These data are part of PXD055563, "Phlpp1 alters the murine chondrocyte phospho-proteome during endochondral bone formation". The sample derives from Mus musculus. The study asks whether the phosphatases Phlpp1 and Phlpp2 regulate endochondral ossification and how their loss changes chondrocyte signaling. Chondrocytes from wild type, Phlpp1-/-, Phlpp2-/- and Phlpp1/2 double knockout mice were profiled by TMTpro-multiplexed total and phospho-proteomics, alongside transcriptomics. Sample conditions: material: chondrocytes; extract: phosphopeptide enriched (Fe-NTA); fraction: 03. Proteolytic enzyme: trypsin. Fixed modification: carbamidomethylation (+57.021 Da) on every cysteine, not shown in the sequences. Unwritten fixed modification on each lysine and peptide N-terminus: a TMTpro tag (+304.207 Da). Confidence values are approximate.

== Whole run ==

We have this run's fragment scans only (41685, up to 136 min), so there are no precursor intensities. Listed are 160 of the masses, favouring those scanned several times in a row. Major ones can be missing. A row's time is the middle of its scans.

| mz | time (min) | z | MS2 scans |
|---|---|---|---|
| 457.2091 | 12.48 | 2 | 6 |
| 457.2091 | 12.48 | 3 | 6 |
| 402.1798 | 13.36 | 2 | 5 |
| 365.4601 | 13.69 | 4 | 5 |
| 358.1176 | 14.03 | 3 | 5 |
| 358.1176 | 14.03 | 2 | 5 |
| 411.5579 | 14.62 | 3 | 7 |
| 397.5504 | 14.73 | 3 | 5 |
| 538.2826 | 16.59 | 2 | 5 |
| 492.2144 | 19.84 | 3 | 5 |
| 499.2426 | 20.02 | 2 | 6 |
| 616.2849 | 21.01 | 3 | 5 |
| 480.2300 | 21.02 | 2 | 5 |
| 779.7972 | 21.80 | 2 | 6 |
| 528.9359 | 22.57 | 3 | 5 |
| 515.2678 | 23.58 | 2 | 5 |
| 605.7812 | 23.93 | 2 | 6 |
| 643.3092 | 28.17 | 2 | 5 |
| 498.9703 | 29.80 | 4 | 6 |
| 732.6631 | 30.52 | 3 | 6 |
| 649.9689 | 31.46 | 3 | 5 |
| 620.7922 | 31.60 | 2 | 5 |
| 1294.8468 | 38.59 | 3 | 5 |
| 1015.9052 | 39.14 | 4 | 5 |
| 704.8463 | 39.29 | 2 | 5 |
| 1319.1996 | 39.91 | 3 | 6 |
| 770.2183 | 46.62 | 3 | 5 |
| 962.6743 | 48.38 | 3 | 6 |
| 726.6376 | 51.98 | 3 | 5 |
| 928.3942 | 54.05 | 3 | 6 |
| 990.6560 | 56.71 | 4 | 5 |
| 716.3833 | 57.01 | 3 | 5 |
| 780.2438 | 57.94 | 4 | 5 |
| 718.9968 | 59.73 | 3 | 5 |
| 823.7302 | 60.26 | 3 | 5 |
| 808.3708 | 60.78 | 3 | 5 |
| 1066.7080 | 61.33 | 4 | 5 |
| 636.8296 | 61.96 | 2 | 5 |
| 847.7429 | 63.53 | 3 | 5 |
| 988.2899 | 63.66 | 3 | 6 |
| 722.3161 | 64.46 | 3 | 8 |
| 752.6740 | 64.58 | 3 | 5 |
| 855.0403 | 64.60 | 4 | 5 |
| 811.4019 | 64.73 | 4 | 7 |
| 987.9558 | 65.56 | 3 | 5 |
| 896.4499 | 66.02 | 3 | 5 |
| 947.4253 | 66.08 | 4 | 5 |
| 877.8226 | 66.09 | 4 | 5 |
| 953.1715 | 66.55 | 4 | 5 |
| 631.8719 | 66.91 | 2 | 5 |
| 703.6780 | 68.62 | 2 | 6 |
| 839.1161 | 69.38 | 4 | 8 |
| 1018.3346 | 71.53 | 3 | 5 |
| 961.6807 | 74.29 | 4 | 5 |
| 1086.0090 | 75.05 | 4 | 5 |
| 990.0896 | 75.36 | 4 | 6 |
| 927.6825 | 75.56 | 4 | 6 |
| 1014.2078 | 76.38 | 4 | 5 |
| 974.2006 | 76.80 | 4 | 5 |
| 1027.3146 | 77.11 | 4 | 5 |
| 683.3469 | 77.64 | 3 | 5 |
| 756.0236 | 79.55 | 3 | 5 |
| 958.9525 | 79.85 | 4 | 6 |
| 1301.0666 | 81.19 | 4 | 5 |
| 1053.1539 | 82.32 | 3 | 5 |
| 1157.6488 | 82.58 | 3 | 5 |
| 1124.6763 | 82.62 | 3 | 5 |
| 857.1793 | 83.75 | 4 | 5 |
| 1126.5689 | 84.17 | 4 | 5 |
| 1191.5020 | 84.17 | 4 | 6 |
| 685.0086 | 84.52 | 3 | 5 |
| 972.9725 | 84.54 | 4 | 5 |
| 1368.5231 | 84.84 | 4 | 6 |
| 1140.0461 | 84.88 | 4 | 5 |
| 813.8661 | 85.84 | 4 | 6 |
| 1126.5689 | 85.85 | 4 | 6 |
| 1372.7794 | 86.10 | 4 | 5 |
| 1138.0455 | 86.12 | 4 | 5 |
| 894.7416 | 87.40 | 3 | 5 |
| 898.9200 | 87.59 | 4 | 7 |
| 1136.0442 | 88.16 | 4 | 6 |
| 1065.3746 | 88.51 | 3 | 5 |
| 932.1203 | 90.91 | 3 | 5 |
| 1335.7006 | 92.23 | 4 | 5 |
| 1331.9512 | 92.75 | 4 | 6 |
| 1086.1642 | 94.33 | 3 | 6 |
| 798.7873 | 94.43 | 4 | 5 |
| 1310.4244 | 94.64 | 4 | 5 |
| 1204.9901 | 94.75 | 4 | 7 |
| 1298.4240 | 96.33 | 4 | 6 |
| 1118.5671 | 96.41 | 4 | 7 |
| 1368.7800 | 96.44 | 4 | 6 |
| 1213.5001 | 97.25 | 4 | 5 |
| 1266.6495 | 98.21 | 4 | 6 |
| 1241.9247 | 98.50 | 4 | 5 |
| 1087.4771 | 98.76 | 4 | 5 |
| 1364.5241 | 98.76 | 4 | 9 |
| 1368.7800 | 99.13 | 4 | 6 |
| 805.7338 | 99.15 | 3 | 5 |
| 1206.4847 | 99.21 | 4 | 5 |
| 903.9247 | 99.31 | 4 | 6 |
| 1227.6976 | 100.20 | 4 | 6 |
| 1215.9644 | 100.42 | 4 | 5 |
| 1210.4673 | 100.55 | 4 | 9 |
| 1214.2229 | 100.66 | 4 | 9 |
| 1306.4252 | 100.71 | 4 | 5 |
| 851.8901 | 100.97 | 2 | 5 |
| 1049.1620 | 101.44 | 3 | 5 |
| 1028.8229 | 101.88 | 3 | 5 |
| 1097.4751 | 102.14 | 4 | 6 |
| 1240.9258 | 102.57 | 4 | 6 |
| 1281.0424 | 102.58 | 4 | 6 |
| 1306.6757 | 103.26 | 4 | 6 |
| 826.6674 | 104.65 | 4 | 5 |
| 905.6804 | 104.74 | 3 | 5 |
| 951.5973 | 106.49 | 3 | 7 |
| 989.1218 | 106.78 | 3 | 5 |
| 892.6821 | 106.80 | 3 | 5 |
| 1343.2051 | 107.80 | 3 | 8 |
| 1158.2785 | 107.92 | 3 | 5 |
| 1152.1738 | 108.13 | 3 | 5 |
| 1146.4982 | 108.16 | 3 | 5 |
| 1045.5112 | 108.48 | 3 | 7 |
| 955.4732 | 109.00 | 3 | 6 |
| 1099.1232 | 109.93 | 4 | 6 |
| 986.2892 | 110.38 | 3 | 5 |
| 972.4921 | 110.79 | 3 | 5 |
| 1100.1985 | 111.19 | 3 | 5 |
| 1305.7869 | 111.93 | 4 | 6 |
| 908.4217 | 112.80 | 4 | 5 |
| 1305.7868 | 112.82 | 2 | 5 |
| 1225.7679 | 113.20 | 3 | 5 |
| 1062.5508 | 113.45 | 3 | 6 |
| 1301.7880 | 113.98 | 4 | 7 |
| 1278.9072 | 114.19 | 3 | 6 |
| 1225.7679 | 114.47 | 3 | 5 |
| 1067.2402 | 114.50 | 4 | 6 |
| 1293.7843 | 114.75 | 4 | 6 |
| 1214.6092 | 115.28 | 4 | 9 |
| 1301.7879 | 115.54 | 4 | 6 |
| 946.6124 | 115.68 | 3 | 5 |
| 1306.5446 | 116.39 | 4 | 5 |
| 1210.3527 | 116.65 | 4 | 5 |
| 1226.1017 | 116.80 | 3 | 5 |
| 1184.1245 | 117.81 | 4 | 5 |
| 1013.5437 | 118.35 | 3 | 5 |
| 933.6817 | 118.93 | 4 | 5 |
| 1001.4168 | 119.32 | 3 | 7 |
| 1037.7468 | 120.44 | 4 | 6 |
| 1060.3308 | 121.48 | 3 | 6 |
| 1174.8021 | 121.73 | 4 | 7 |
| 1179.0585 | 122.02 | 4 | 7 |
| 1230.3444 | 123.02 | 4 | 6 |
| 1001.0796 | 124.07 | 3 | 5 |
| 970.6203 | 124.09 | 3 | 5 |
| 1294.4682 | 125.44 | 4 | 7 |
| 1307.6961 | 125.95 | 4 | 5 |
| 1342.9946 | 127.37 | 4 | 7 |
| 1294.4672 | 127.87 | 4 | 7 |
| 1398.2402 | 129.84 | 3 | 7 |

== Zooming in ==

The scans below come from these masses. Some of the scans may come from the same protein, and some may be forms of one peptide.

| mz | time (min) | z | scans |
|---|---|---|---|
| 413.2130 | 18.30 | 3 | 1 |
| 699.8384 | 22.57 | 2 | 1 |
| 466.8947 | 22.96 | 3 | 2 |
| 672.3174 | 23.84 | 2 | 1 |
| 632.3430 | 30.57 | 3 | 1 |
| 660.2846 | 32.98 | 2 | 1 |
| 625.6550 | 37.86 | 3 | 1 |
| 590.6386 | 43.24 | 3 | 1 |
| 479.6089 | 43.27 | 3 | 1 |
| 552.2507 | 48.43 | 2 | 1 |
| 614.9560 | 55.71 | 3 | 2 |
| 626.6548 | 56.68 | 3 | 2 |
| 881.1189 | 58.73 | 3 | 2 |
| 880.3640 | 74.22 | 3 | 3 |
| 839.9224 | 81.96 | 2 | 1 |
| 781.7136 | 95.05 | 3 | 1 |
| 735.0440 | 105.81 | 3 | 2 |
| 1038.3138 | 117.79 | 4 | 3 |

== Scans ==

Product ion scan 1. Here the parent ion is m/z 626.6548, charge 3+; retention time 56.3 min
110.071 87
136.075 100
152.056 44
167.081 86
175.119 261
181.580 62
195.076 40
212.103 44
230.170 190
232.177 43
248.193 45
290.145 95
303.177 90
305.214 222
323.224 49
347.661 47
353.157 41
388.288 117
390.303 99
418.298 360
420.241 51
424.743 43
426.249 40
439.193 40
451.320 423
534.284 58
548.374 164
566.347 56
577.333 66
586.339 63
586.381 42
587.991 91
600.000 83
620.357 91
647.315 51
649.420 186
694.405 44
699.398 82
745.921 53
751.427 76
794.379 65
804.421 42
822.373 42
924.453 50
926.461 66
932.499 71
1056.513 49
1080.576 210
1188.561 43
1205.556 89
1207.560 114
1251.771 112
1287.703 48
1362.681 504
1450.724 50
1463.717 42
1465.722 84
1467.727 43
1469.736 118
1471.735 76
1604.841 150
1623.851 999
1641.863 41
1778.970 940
Call: SIDTQT(ph)PGGADK
Confidence in the match: 0.50
Runners-up: SIDT(ph)QTPGGADK 0.40
Source protein: Protein FAM117B (Fam117b, Q3U3E2)
Interpreted peaks (first sequence):
305.214: whole tag
424.743: y6²⁺
451.320: y1
566.347: y2
620.357: b3
694.405: y4
751.427: y5
932.499: b6-H3PO4

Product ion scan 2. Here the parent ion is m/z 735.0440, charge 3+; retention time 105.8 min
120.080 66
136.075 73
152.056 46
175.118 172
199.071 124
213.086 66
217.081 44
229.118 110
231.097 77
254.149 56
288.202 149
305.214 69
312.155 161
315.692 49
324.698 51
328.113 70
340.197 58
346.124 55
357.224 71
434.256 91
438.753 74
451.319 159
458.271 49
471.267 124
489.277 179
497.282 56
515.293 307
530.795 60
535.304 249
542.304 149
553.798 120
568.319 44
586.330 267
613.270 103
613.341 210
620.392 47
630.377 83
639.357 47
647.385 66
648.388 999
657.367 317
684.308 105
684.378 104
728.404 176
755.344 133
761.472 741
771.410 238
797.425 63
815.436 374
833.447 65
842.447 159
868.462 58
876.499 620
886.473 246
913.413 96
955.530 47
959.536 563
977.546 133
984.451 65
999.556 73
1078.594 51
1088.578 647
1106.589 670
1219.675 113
Call: ETLLDTELASAAAGTS(ph)LR
Confidence in the match: 0.95
Source protein: FK506-binding protein 15 (Fkbp15, Q6P9Q6)
Interpreted peaks:
175.118: y1
199.071: int(DT-H2O)
213.086: int(TE-H2O)
217.081: int(DT)
229.118: int(LD)
231.097: int(TE)
288.202: y2
305.214: whole tag
328.113: int(DTE-H2O)
346.124: int(DTE)
357.224: y3-H3PO4
434.256: b1
458.271: y4-H3PO4
515.293: y5-H3PO4
535.304: b2
586.330: y6-H3PO4
613.270: y5
620.392: a3
630.377: b3-H2O
648.388: b3
657.367: y7-H3PO4
684.308: y6
728.404: y8-H3PO4
755.344: y7
761.472: b4
815.436: y9-H3PO4
876.499: b5
886.473: y10-H3PO4
913.413: y9
959.536: b6-H2O
977.546: b6
984.451: y10
999.556: y11-H3PO4
1078.594: a7
1088.578: b7-H2O
1106.589: b7
1219.675: b8

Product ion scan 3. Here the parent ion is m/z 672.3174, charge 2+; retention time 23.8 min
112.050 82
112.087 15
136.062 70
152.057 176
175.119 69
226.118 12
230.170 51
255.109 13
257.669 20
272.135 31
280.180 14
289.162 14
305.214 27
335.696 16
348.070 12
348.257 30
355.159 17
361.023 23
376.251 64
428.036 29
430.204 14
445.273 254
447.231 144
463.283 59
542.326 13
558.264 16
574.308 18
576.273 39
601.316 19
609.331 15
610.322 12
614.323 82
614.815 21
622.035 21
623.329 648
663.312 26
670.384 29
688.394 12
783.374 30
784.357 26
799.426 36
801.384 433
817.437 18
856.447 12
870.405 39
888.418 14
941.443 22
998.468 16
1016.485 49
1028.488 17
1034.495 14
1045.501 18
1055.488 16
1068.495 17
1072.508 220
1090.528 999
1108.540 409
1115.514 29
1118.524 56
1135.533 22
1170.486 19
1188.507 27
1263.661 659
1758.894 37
Call: AS(ph)PQEGTNR
Confidence in the match: 0.99
Source protein: Histone-lysine N-methyltransferase EHMT1 (Ehmt1, Q5DW34)
Interpreted peaks:
112.087: imm. R-NH3
175.119: y1
272.135: y2-NH3
289.162: y2
305.214: whole tag
348.257: a1
355.159: int(PQE)
376.251: b1
430.204: y4-NH3
445.273: b2-H3PO4
447.231: y4
542.326: b3-H3PO4
558.264: y5-H2O
576.273: y5
623.329: parent-H3PO4²⁺
663.312: parent-H2O²⁺
670.384: b4-H3PO4
783.374: y7-H2O
784.357: y7-NH3
799.426: b5-H3PO4
801.384: y7
856.447: b6-H3PO4
870.405: y8-H3PO4

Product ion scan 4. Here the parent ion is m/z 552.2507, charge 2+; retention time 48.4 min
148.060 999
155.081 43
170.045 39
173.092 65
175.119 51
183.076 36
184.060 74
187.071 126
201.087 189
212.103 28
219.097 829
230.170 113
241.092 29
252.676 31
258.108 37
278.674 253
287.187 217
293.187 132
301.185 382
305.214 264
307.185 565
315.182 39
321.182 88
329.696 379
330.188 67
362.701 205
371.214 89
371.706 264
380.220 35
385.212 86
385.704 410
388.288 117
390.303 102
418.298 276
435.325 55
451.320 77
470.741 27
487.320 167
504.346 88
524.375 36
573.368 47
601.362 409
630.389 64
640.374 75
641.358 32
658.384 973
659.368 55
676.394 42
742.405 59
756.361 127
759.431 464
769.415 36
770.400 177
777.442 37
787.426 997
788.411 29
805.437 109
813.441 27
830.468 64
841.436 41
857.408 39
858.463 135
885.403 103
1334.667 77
Call: LS(ph)NGEAE
Confidence in the match: 0.99
Source protein: LLGL scribble cell polarity complex component 2 (Llgl2, Q3TJ91)
Interpreted peaks:
148.060: y1
187.071: int(GE)
201.087: y2-H2O
219.097: y2
258.108: int(GEA)
305.214: whole tag
390.303: a1
418.298: b1
487.320: b2-H3PO4
601.362: b3-H3PO4
658.384: b4-H3PO4
756.361: b4
787.426: b5-H3PO4
857.408: a5
858.463: b6-H3PO4
885.403: b5

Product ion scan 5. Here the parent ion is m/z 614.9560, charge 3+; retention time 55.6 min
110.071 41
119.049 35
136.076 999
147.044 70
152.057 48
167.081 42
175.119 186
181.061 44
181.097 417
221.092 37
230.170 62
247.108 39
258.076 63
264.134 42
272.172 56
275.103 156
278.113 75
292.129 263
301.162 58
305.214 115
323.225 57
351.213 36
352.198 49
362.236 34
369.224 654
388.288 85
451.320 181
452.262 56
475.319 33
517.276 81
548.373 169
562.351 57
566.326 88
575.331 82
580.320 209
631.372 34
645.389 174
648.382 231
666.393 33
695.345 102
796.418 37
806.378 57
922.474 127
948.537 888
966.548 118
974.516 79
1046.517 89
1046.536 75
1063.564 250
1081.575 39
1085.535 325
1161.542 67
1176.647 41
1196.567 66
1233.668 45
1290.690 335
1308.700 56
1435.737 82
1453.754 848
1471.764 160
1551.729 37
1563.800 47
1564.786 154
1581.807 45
Call: unknown

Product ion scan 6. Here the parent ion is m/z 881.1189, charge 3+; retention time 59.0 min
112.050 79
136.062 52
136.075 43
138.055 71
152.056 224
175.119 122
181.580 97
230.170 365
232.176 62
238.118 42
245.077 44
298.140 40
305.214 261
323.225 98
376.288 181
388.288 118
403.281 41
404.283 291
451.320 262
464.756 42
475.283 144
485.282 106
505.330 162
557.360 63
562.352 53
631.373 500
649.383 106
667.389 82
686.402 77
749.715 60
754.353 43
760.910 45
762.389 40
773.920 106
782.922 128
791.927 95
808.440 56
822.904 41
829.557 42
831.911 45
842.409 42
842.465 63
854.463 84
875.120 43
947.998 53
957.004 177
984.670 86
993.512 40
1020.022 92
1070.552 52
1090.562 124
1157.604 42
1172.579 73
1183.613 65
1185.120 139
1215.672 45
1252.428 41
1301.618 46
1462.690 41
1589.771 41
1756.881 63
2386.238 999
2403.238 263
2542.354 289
Call: VTGS(ph)PAEEDEEETKK
Confidence in the match: 0.99
Source protein: Coilin (Coil, Q5SU73)
Interpreted peaks:
298.140: int(PAE)
305.214: whole tag
376.288: a1
404.283: b1
451.320: y1
505.330: b2
557.360: y4²⁺
562.352: b3
631.373: b4-H3PO4
686.402: y6²⁺
808.440: y8²⁺
875.120: parent-H2O³⁺
947.998: y11-H2O²⁺
957.004: y11²⁺
984.670: y3
1020.022: y13-H3PO4²⁺
1070.552: y14-H3PO4²⁺
1172.579: b9-H3PO4
1301.618: b10-H3PO4

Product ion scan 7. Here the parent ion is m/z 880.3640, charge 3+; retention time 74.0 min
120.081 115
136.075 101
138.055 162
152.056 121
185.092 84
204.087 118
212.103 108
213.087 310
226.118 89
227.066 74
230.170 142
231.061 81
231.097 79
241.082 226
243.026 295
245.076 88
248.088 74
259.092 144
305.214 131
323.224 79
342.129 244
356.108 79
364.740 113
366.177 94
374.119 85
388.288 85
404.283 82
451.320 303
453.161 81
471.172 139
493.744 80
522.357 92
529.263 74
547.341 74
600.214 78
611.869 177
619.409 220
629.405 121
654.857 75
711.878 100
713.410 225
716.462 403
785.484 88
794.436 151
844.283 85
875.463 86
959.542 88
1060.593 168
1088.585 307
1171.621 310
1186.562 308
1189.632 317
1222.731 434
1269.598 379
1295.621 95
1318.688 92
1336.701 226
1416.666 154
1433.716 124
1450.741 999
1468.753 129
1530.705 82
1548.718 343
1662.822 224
Call: RVS(ph)VCAETFNPDEEEEDND
Confidence in the match: 0.99
Source protein: cAMP-dependent protein kinase type II-alpha regulatory subunit (Prkar2a, P12367)
Interpreted peaks:
120.081: imm. F
231.061: y2-NH3
248.088: y2
305.214: whole tag
342.129: int(PDE)
356.108: int(DEE-H2O)
364.740: b4-H3PO4²⁺
374.119: int(DEE)
471.172: int(PDEE)
493.744: b5²⁺
529.263: b6²⁺
600.214: int(PDEEE)
629.405: b3-H3PO4
959.542: b6-H3PO4
1088.585: b7-H3PO4
1186.562: b7
1189.632: b8-H3PO4
1269.598: b8-H2O
1336.701: b9-H3PO4
1416.666: b9-H2O
1450.741: b10-H3PO4
1530.705: b10-H2O
1548.718: b10
1662.822: b12-H3PO4

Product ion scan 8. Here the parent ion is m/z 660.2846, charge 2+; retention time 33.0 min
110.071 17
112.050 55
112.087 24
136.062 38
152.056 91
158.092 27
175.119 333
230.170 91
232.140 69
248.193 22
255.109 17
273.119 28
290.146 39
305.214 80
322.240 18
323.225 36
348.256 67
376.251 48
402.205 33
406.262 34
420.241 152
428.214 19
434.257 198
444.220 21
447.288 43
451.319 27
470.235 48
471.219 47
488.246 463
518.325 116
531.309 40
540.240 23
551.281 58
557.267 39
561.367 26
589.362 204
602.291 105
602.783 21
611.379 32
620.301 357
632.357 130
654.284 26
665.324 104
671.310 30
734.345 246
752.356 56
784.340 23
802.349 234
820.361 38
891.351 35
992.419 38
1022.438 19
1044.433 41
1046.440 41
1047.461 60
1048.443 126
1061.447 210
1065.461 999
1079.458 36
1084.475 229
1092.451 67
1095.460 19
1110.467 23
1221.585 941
Call: DMNS(ph)PTDR
Confidence in the match: 0.99
Source protein: SLIT-ROBO Rho GTPase-activating protein 1 (Srgap1, D3YZW1)
Interpreted peaks:
112.087: imm. R-NH3
158.092: y1-NH3
175.119: y1
273.119: y2-NH3
290.146: y2
305.214: whole tag
420.241: b1
470.235: y4-H2O
471.219: y4-NH3
488.246: y4
551.281: b2
557.267: y5-H3PO4
665.324: b3
671.310: y6-H3PO4
734.345: b4-H3PO4
802.349: y7-H3PO4

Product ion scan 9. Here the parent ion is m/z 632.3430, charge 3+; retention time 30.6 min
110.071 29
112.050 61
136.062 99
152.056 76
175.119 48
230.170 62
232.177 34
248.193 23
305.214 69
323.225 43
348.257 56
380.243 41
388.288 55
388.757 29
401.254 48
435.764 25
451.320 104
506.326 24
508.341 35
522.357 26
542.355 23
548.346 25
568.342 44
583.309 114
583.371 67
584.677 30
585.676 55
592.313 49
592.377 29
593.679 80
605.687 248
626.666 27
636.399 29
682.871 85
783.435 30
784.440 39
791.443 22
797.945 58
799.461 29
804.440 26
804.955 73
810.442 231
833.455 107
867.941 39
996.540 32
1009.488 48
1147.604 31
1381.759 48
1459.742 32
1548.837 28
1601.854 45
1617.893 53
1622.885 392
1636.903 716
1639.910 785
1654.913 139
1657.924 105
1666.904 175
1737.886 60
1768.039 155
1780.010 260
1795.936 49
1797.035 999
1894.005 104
Call: SRPRS(ph)QYNAK
Confidence in the match: 0.90
Source protein: SLIT-ROBO Rho GTPase-activating protein 1 (Srgap1, D3YZW1)
Interpreted peaks:
305.214: whole tag
401.254: b4²⁺
435.764: b5-H3PO4²⁺
451.320: y1
522.357: y2
548.346: b2
626.666: parent-NH3³⁺
636.399: y3
799.461: y4
996.540: y6-H3PO4

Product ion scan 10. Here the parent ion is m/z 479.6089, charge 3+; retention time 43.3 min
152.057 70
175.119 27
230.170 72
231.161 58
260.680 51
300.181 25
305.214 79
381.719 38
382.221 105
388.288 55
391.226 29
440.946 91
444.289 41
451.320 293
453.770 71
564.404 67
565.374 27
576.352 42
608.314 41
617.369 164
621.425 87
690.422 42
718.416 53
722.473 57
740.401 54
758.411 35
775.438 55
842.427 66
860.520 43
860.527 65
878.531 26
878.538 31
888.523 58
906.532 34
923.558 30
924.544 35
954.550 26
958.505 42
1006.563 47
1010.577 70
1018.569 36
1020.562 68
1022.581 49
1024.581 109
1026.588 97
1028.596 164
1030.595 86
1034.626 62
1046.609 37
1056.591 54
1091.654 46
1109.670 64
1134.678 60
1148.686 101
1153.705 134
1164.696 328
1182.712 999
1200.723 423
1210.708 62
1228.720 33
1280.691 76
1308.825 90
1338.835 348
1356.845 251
Call: RSS(ph)TGLK
Confidence in the match: 0.75
Runners-up: RS(ph)STGLK 0.20
Source protein: Coilin (Coil, Q5SU73)
Interpreted peaks (first sequence):
231.161: b1²⁺
305.214: whole tag
451.320: y1
564.404: y2
617.369: b3-H3PO4
621.425: y3
718.416: b4-H3PO4
722.473: y4
775.438: b5-H3PO4
878.531: y6-H3PO4
888.523: b6-H3PO4

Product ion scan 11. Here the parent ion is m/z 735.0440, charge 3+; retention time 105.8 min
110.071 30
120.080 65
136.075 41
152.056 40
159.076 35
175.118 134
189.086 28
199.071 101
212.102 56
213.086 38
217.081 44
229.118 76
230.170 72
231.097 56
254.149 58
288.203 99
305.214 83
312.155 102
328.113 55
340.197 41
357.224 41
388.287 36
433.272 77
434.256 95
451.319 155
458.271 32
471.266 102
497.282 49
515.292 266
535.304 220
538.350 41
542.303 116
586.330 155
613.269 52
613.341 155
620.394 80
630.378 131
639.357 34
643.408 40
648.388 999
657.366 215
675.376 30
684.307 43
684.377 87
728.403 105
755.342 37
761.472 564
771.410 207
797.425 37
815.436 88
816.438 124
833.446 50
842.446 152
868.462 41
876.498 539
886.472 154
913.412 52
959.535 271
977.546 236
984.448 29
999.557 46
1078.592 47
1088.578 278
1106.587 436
Same precursor as scan 2 and at about the same time. Shared peaks include that scan's b7, y1, y2, y5, y6, y7, y9 and y10.
Call: ETLLDTELASAAAGTS(ph)LR
Confidence in the match: 0.95
Source protein: FK506-binding protein 15 (Fkbp15, Q6P9Q6)
Interpreted peaks:
159.076: int(AS)
175.118: y1
189.086: int(DT-CO)
199.071: int(DT-H2O)
213.086: int(TE-H2O)
217.081: int(DT)
229.118: int(LD)
231.097: int(TE)
288.203: y2
305.214: whole tag
357.224: y3-H3PO4
434.256: b1
458.271: y4-H3PO4
515.292: y5-H3PO4
535.304: b2
586.330: y6-H3PO4
613.269: y5
620.394: a3
630.378: b3-H2O
648.388: b3
657.366: y7-H3PO4
684.307: y6
728.403: y8-H3PO4
755.342: y7
761.472: b4
815.436: y9-H3PO4
876.498: b5
886.472: y10-H3PO4
913.412: y9
959.535: b6-H2O
977.546: b6
984.448: y10
999.557: y11-H3PO4
1078.592: a7
1088.578: b7-H2O
1106.587: b7

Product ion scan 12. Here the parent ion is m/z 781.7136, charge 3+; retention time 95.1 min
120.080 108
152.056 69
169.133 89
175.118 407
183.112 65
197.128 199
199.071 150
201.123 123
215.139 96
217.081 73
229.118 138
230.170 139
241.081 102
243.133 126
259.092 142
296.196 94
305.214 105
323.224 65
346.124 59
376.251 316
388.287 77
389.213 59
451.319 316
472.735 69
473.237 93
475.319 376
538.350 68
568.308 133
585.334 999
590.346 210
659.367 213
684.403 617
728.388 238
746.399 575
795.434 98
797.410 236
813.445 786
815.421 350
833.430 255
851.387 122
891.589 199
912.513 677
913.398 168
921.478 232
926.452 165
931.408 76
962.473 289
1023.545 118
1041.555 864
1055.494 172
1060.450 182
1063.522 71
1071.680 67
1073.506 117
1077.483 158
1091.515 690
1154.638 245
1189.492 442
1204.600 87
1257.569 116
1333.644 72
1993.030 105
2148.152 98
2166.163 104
Call: AVDS(ph)SSEEIEVEVPVVDR
Confidence in the match: 0.90
Runners-up: AVDSS(ph)SEEIEVEVPVVDR 0.05
Source protein: Soluble lamin-associated protein of 75 kDa (Fam169a, Q5XG69)
Interpreted peaks (first sequence):
169.133: int(VP-CO)
175.118: y1
197.128: int(VP)
199.071: int(SE-H2O)
201.123: int(EV-CO)
215.139: int(EI-CO)
217.081: int(SE)
229.118: int(EV)
241.081: int(EE-H2O)
243.133: int(EI)
259.092: int(EE)
296.196: int(VPV)
305.214: whole tag
346.124: int(SEE)
376.251: b1
389.213: y3
475.319: b2
568.308: y5-NH3
585.334: y5
590.346: b3
659.367: b4-H3PO4
684.403: y6
746.399: b5-H3PO4
795.434: y7-H2O
813.445: y7
833.430: b6-H3PO4
912.513: y8
913.398: b6-H2O
931.408: b6
962.473: b7-H3PO4
1023.545: y9-H2O
1041.555: y9
1060.450: b7
1091.515: b8-H3PO4
1154.638: y10
1189.492: b8
1204.600: b9-H3PO4
1333.644: b10-H3PO4

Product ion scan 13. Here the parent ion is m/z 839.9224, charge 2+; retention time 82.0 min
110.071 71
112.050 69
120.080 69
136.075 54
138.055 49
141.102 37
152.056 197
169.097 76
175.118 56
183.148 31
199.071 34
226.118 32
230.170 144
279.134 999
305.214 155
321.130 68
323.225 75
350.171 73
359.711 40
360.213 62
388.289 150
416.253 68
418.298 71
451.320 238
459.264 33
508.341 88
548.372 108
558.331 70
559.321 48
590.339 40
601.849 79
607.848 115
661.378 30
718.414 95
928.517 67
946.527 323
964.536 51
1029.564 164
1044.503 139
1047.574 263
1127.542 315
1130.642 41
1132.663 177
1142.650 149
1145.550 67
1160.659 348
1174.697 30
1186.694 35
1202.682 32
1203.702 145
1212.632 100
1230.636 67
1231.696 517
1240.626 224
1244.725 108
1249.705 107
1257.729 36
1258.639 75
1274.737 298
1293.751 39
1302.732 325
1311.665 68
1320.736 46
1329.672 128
Call: RTSS(ph)LDTLAAPY
Confidence in the match: 0.60
Runners-up: RTS(ph)SLDTLAAPY 0.30; RT(ph)SSLDTLAAPY 0.10
Source protein: Protein FAM117B (Fam117b, Q3U3E2)
Interpreted peaks (first sequence):
136.075: imm. Y
141.102: int(AP-CO)
169.097: int(AP)
279.134: y2
305.214: whole tag
350.171: y3
718.414: b4-H3PO4
946.527: b6-H3PO4
1044.503: b6
1047.574: b7-H3PO4
1127.542: b7-H2O
1145.550: b7
1160.659: b8-H3PO4
1230.636: a8
1231.696: b9-H3PO4
1240.626: b8-H2O
1258.639: b8
1302.732: b10-H3PO4
1311.665: b9-H2O
1329.672: b9

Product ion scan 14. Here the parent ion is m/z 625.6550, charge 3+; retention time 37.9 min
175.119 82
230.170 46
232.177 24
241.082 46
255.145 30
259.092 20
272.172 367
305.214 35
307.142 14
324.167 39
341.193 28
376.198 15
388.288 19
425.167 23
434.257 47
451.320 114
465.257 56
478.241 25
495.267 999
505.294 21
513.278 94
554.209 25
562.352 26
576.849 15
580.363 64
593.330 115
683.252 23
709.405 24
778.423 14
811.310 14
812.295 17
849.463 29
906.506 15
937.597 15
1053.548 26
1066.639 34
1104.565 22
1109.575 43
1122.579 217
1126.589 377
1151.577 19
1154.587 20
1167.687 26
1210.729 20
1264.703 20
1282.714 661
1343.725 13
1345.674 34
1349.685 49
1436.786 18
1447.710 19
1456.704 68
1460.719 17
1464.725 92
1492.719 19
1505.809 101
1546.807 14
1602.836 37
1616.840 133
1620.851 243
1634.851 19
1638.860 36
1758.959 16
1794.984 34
Call: EAKETDPGS(ph)PR
Confidence in the match: 0.99
Source protein: Vigilin (Hdlbp, Q8VDJ3)
Interpreted peaks:
175.119: y1
255.145: y2-NH3
272.172: y2
305.214: whole tag
341.193: y3-H3PO4
434.257: b1
495.267: y5-H3PO4
505.294: b2
562.352: int(KE)
778.423: int(KETD)
937.597: b3
1066.639: b4
1167.687: b5
1264.703: b6-H2O
1282.714: b6
1343.725: y10-H3PO4
1436.786: b8
1505.809: b9-H3PO4

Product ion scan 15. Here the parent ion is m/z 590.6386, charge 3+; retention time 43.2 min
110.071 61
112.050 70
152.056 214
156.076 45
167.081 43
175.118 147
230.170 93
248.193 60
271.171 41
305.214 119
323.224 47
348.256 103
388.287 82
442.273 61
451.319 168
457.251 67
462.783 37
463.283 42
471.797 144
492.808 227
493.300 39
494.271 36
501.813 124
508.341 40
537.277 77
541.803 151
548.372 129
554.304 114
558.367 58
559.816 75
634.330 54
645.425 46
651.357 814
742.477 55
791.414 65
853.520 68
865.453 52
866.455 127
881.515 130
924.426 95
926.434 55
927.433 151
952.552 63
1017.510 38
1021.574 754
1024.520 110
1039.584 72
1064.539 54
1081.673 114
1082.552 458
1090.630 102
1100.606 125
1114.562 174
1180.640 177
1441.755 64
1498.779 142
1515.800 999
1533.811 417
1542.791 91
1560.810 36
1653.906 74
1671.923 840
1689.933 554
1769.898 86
Call: unknown

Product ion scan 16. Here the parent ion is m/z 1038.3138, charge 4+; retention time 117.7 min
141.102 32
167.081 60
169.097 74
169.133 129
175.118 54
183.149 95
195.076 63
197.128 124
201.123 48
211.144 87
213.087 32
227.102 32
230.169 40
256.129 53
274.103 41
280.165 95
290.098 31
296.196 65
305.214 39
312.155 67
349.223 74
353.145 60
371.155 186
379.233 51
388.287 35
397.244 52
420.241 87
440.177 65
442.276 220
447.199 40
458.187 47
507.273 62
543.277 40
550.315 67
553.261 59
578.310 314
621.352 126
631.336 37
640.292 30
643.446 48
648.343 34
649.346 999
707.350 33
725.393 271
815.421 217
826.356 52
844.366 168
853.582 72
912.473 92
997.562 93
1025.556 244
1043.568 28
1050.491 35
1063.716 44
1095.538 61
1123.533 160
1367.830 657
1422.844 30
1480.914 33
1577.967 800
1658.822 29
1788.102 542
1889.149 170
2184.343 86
Call: DSAAPS(ph)PIPASDSLSADPVVTPLPLPLKPGEPGLR
Confidence in the match: 0.90
Source protein: FK506-binding protein 15 (Fkbp15, Q6P9Q6)
Interpreted peaks:
141.102: int(AP-CO)
169.097: int(AP)
169.133: int(PV-CO)
175.118: y1
183.149: int(PI-CO)
197.128: int(PV)
201.123: int(SL)
211.144: int(PI)
213.087: int(DP)
227.102: int(EP)
256.129: int(PAS)
274.103: int(ASD)
290.098: int(SDS)
296.196: int(PVV)
305.214: whole tag
312.155: int(DPV)
371.155: int(PASD)
379.233: int(PIPA)
397.244: int(PVVT)
420.241: b1
442.276: y4
458.187: int(PASDS)
507.273: b2
550.315: a3
578.310: b3
621.352: a4
631.336: b4-H2O
643.446: int(PLK)
649.346: b4
725.393: y7
815.421: b6-H3PO4
853.582: int(PLPLK)
912.473: b7-H3PO4
1025.556: b8-H3PO4
1095.538: a8
1123.533: b8
1367.830: y10
1480.914: y11
1577.967: y12
1788.102: y14
1889.149: y15
2184.343: y18

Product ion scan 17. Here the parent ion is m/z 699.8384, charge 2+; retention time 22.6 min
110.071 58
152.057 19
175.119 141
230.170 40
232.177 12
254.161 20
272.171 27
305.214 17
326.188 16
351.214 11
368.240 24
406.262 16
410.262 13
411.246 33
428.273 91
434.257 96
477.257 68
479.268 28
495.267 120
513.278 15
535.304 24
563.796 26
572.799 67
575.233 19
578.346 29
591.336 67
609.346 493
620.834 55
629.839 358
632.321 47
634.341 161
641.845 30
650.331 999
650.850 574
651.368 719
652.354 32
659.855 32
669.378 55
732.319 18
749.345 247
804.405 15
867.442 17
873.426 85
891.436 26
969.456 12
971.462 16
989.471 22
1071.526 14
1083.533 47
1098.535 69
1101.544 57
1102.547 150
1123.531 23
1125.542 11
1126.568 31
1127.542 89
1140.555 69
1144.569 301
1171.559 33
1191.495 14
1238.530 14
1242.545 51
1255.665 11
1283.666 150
Call: ETDPGS(ph)PRR
Confidence in the match: 0.99
Source protein: Vigilin (Hdlbp, Q8VDJ3)
Interpreted peaks:
175.119: y1
254.161: int(PR)
305.214: whole tag
326.188: y6-H3PO4²⁺
406.262: a1
410.262: y3-H2O
411.246: y3-NH3
428.273: y3
434.257: b1
535.304: b2
563.796: b8-H3PO4²⁺
575.233: int(PGS(ph)PR)
632.321: b3-H2O
650.331: b3
650.850: parent-H3PO4²⁺
651.368: y6-H3PO4
732.319: y6-NH3
749.345: y6
804.405: b5
867.442: y8-H3PO4
873.426: b6-H3PO4

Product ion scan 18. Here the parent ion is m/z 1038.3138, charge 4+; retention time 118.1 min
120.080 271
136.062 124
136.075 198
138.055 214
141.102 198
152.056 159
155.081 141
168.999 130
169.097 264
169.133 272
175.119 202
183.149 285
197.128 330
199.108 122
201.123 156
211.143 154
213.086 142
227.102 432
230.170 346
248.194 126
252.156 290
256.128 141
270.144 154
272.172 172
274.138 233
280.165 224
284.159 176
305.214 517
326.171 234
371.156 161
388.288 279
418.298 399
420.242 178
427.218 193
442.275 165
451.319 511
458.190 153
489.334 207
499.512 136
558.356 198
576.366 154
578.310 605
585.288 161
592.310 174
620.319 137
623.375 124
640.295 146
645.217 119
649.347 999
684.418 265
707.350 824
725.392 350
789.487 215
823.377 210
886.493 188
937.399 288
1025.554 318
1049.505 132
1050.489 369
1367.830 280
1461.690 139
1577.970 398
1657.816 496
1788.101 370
Same precursor as scan 16 and at about the same time. Recurring here: scan 16's b3, b4, y1, y4, y7, y10, y12 and y14.
Call: DSAAPS(ph)PIPASDSLSADPVVTPLPLPLKPGEPGLR
Confidence in the match: 0.90
Source protein: FK506-binding protein 15 (Fkbp15, Q6P9Q6)
Interpreted peaks:
175.119: y1
256.128: int(PAS)
305.214: whole tag
371.156: int(PASD)
420.242: b1
442.275: y4
458.190: int(PASDS)
578.310: b3
649.347: b4
684.418: y10²⁺
725.392: y7
789.487: y12²⁺
1025.554: b8-H3PO4
1367.830: y10
1577.970: y12
1788.101: y14

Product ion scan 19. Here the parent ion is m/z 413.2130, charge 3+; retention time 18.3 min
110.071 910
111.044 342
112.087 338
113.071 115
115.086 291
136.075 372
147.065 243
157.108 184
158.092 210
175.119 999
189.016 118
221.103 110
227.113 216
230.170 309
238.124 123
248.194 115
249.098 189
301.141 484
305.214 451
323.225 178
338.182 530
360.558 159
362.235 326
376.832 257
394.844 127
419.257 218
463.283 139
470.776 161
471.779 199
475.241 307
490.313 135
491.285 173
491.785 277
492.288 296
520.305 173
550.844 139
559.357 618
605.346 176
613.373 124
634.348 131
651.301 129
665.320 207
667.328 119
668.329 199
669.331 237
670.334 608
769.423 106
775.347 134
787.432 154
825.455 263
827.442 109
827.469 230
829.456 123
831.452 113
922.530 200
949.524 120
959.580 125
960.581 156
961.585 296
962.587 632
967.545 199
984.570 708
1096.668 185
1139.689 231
Call: GTGNEHYR
Confidence in the match: 0.99
Source protein: NEDD8 ultimate buster 1 (Nub1, P54729)
Interpreted peaks:
110.071: imm. H
112.087: imm. R-NH3
136.075: imm. Y
157.108: y1-H2O
158.092: y1-NH3
175.119: y1
238.124: y3²⁺
305.214: whole tag
338.182: y2
362.235: b1
463.283: b2
475.241: y3
520.305: b3
634.348: b4
775.347: y6

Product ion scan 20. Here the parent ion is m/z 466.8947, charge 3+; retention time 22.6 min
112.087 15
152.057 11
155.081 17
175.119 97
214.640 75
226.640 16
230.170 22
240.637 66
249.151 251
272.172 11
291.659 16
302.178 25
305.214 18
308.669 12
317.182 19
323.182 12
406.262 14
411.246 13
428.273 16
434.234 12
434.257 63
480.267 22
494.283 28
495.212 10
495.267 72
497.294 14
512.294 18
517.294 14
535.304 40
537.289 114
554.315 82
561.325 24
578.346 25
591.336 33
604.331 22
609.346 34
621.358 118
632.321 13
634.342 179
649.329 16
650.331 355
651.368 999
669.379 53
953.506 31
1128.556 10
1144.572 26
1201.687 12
Same neutral mass as scan 17, at another charge and at about the same time. Recurring here: scan 17's b1, b2, b3, y1 and y3.
Call: ETDPGS(ph)PRR
Confidence in the match: 0.99
Source protein: Vigilin (Hdlbp, Q8VDJ3)
Interpreted peaks:
112.087: imm. R-NH3
155.081: int(PG)
175.119: y1
214.640: y3²⁺
249.151: y4-H3PO4²⁺
305.214: whole tag
406.262: a1
411.246: y3-NH3
428.273: y3
434.234: parent-H3PO4³⁺
434.257: b1
497.294: y4-H3PO4
517.294: b2-H2O
535.304: b2
554.315: y5-H3PO4
632.321: b3-H2O
650.331: b3
651.368: y6-H3PO4

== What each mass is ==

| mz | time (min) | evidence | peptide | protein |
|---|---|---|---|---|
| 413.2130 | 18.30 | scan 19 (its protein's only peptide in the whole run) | GTGNEHYR | Nub1 (rests on one peptide) |
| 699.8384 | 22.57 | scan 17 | ETDPGS(ph)PRR | Hdlbp |
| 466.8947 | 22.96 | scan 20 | ETDPGS(ph)PRR | Hdlbp |
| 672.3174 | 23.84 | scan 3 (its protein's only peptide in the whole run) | AS(ph)PQEGTNR | Ehmt1 (rests on one peptide) |
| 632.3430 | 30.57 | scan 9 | SRPRS(ph)QYNAK | Srgap1 |
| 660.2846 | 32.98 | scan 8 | DMNS(ph)PTDR | Srgap1 |
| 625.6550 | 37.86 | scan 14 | EAKETDPGS(ph)PR | Hdlbp |
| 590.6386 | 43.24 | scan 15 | unknown | - |
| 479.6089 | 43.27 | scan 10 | RSS(ph)TGLK (site uncertain) | Coil |
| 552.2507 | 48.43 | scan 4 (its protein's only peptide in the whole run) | LS(ph)NGEAE | Llgl2 (rests on one peptide) |
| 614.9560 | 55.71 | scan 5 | unknown | - |
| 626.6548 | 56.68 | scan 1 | SIDTQT(ph)PGGADK (site uncertain) | Fam117b |
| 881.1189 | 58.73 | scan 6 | VTGS(ph)PAEEDEEETKK | Coil |
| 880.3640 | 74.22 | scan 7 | RVS(ph)VCAETFNPDEEEEDND | Prkar2a |
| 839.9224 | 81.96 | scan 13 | RTSS(ph)LDTLAAPY (site uncertain) | Fam117b |
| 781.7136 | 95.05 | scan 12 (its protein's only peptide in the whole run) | AVDS(ph)SSEEIEVEVPVVDR (site uncertain) | Fam169a (rests on one peptide) |
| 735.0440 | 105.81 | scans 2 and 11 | ETLLDTELASAAAGTS(ph)LR | Fkbp15 |
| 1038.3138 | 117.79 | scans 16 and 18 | DSAAPS(ph)PIPASDSLSADPVVTPLPLPLKPGEPGLR | Fkbp15 |

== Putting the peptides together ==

- Scans 1 and 13: 2 peptides of Protein FAM117B (Fam117b, Q3U3E2). These scans cover residues 213-224 and 386-397 of its 584 residues.
- Scans 2, 11, 16 and 18: 2 peptides of FK506-binding protein 15 (Fkbp15, Q6P9Q6). These scans cover residues 305-339 and 1131-1148 of its 1216 residues.
- Scans 6 and 10: 2 peptides of Coilin (Coil, Q5SU73). These scans cover residues 168-182 and 232-238 of its 570 residues.
- Scans 8 and 9: 2 peptides of SLIT-ROBO Rho GTPase-activating protein 1 (Srgap1, D3YZW1). These scans cover residues 493-502 and 832-839 of its 1085 residues.
- Scans 14, 17 and 20: 2 peptides of Vigilin (Hdlbp, Q8VDJ3). These scans cover residues 936-947 of its 1268 residues.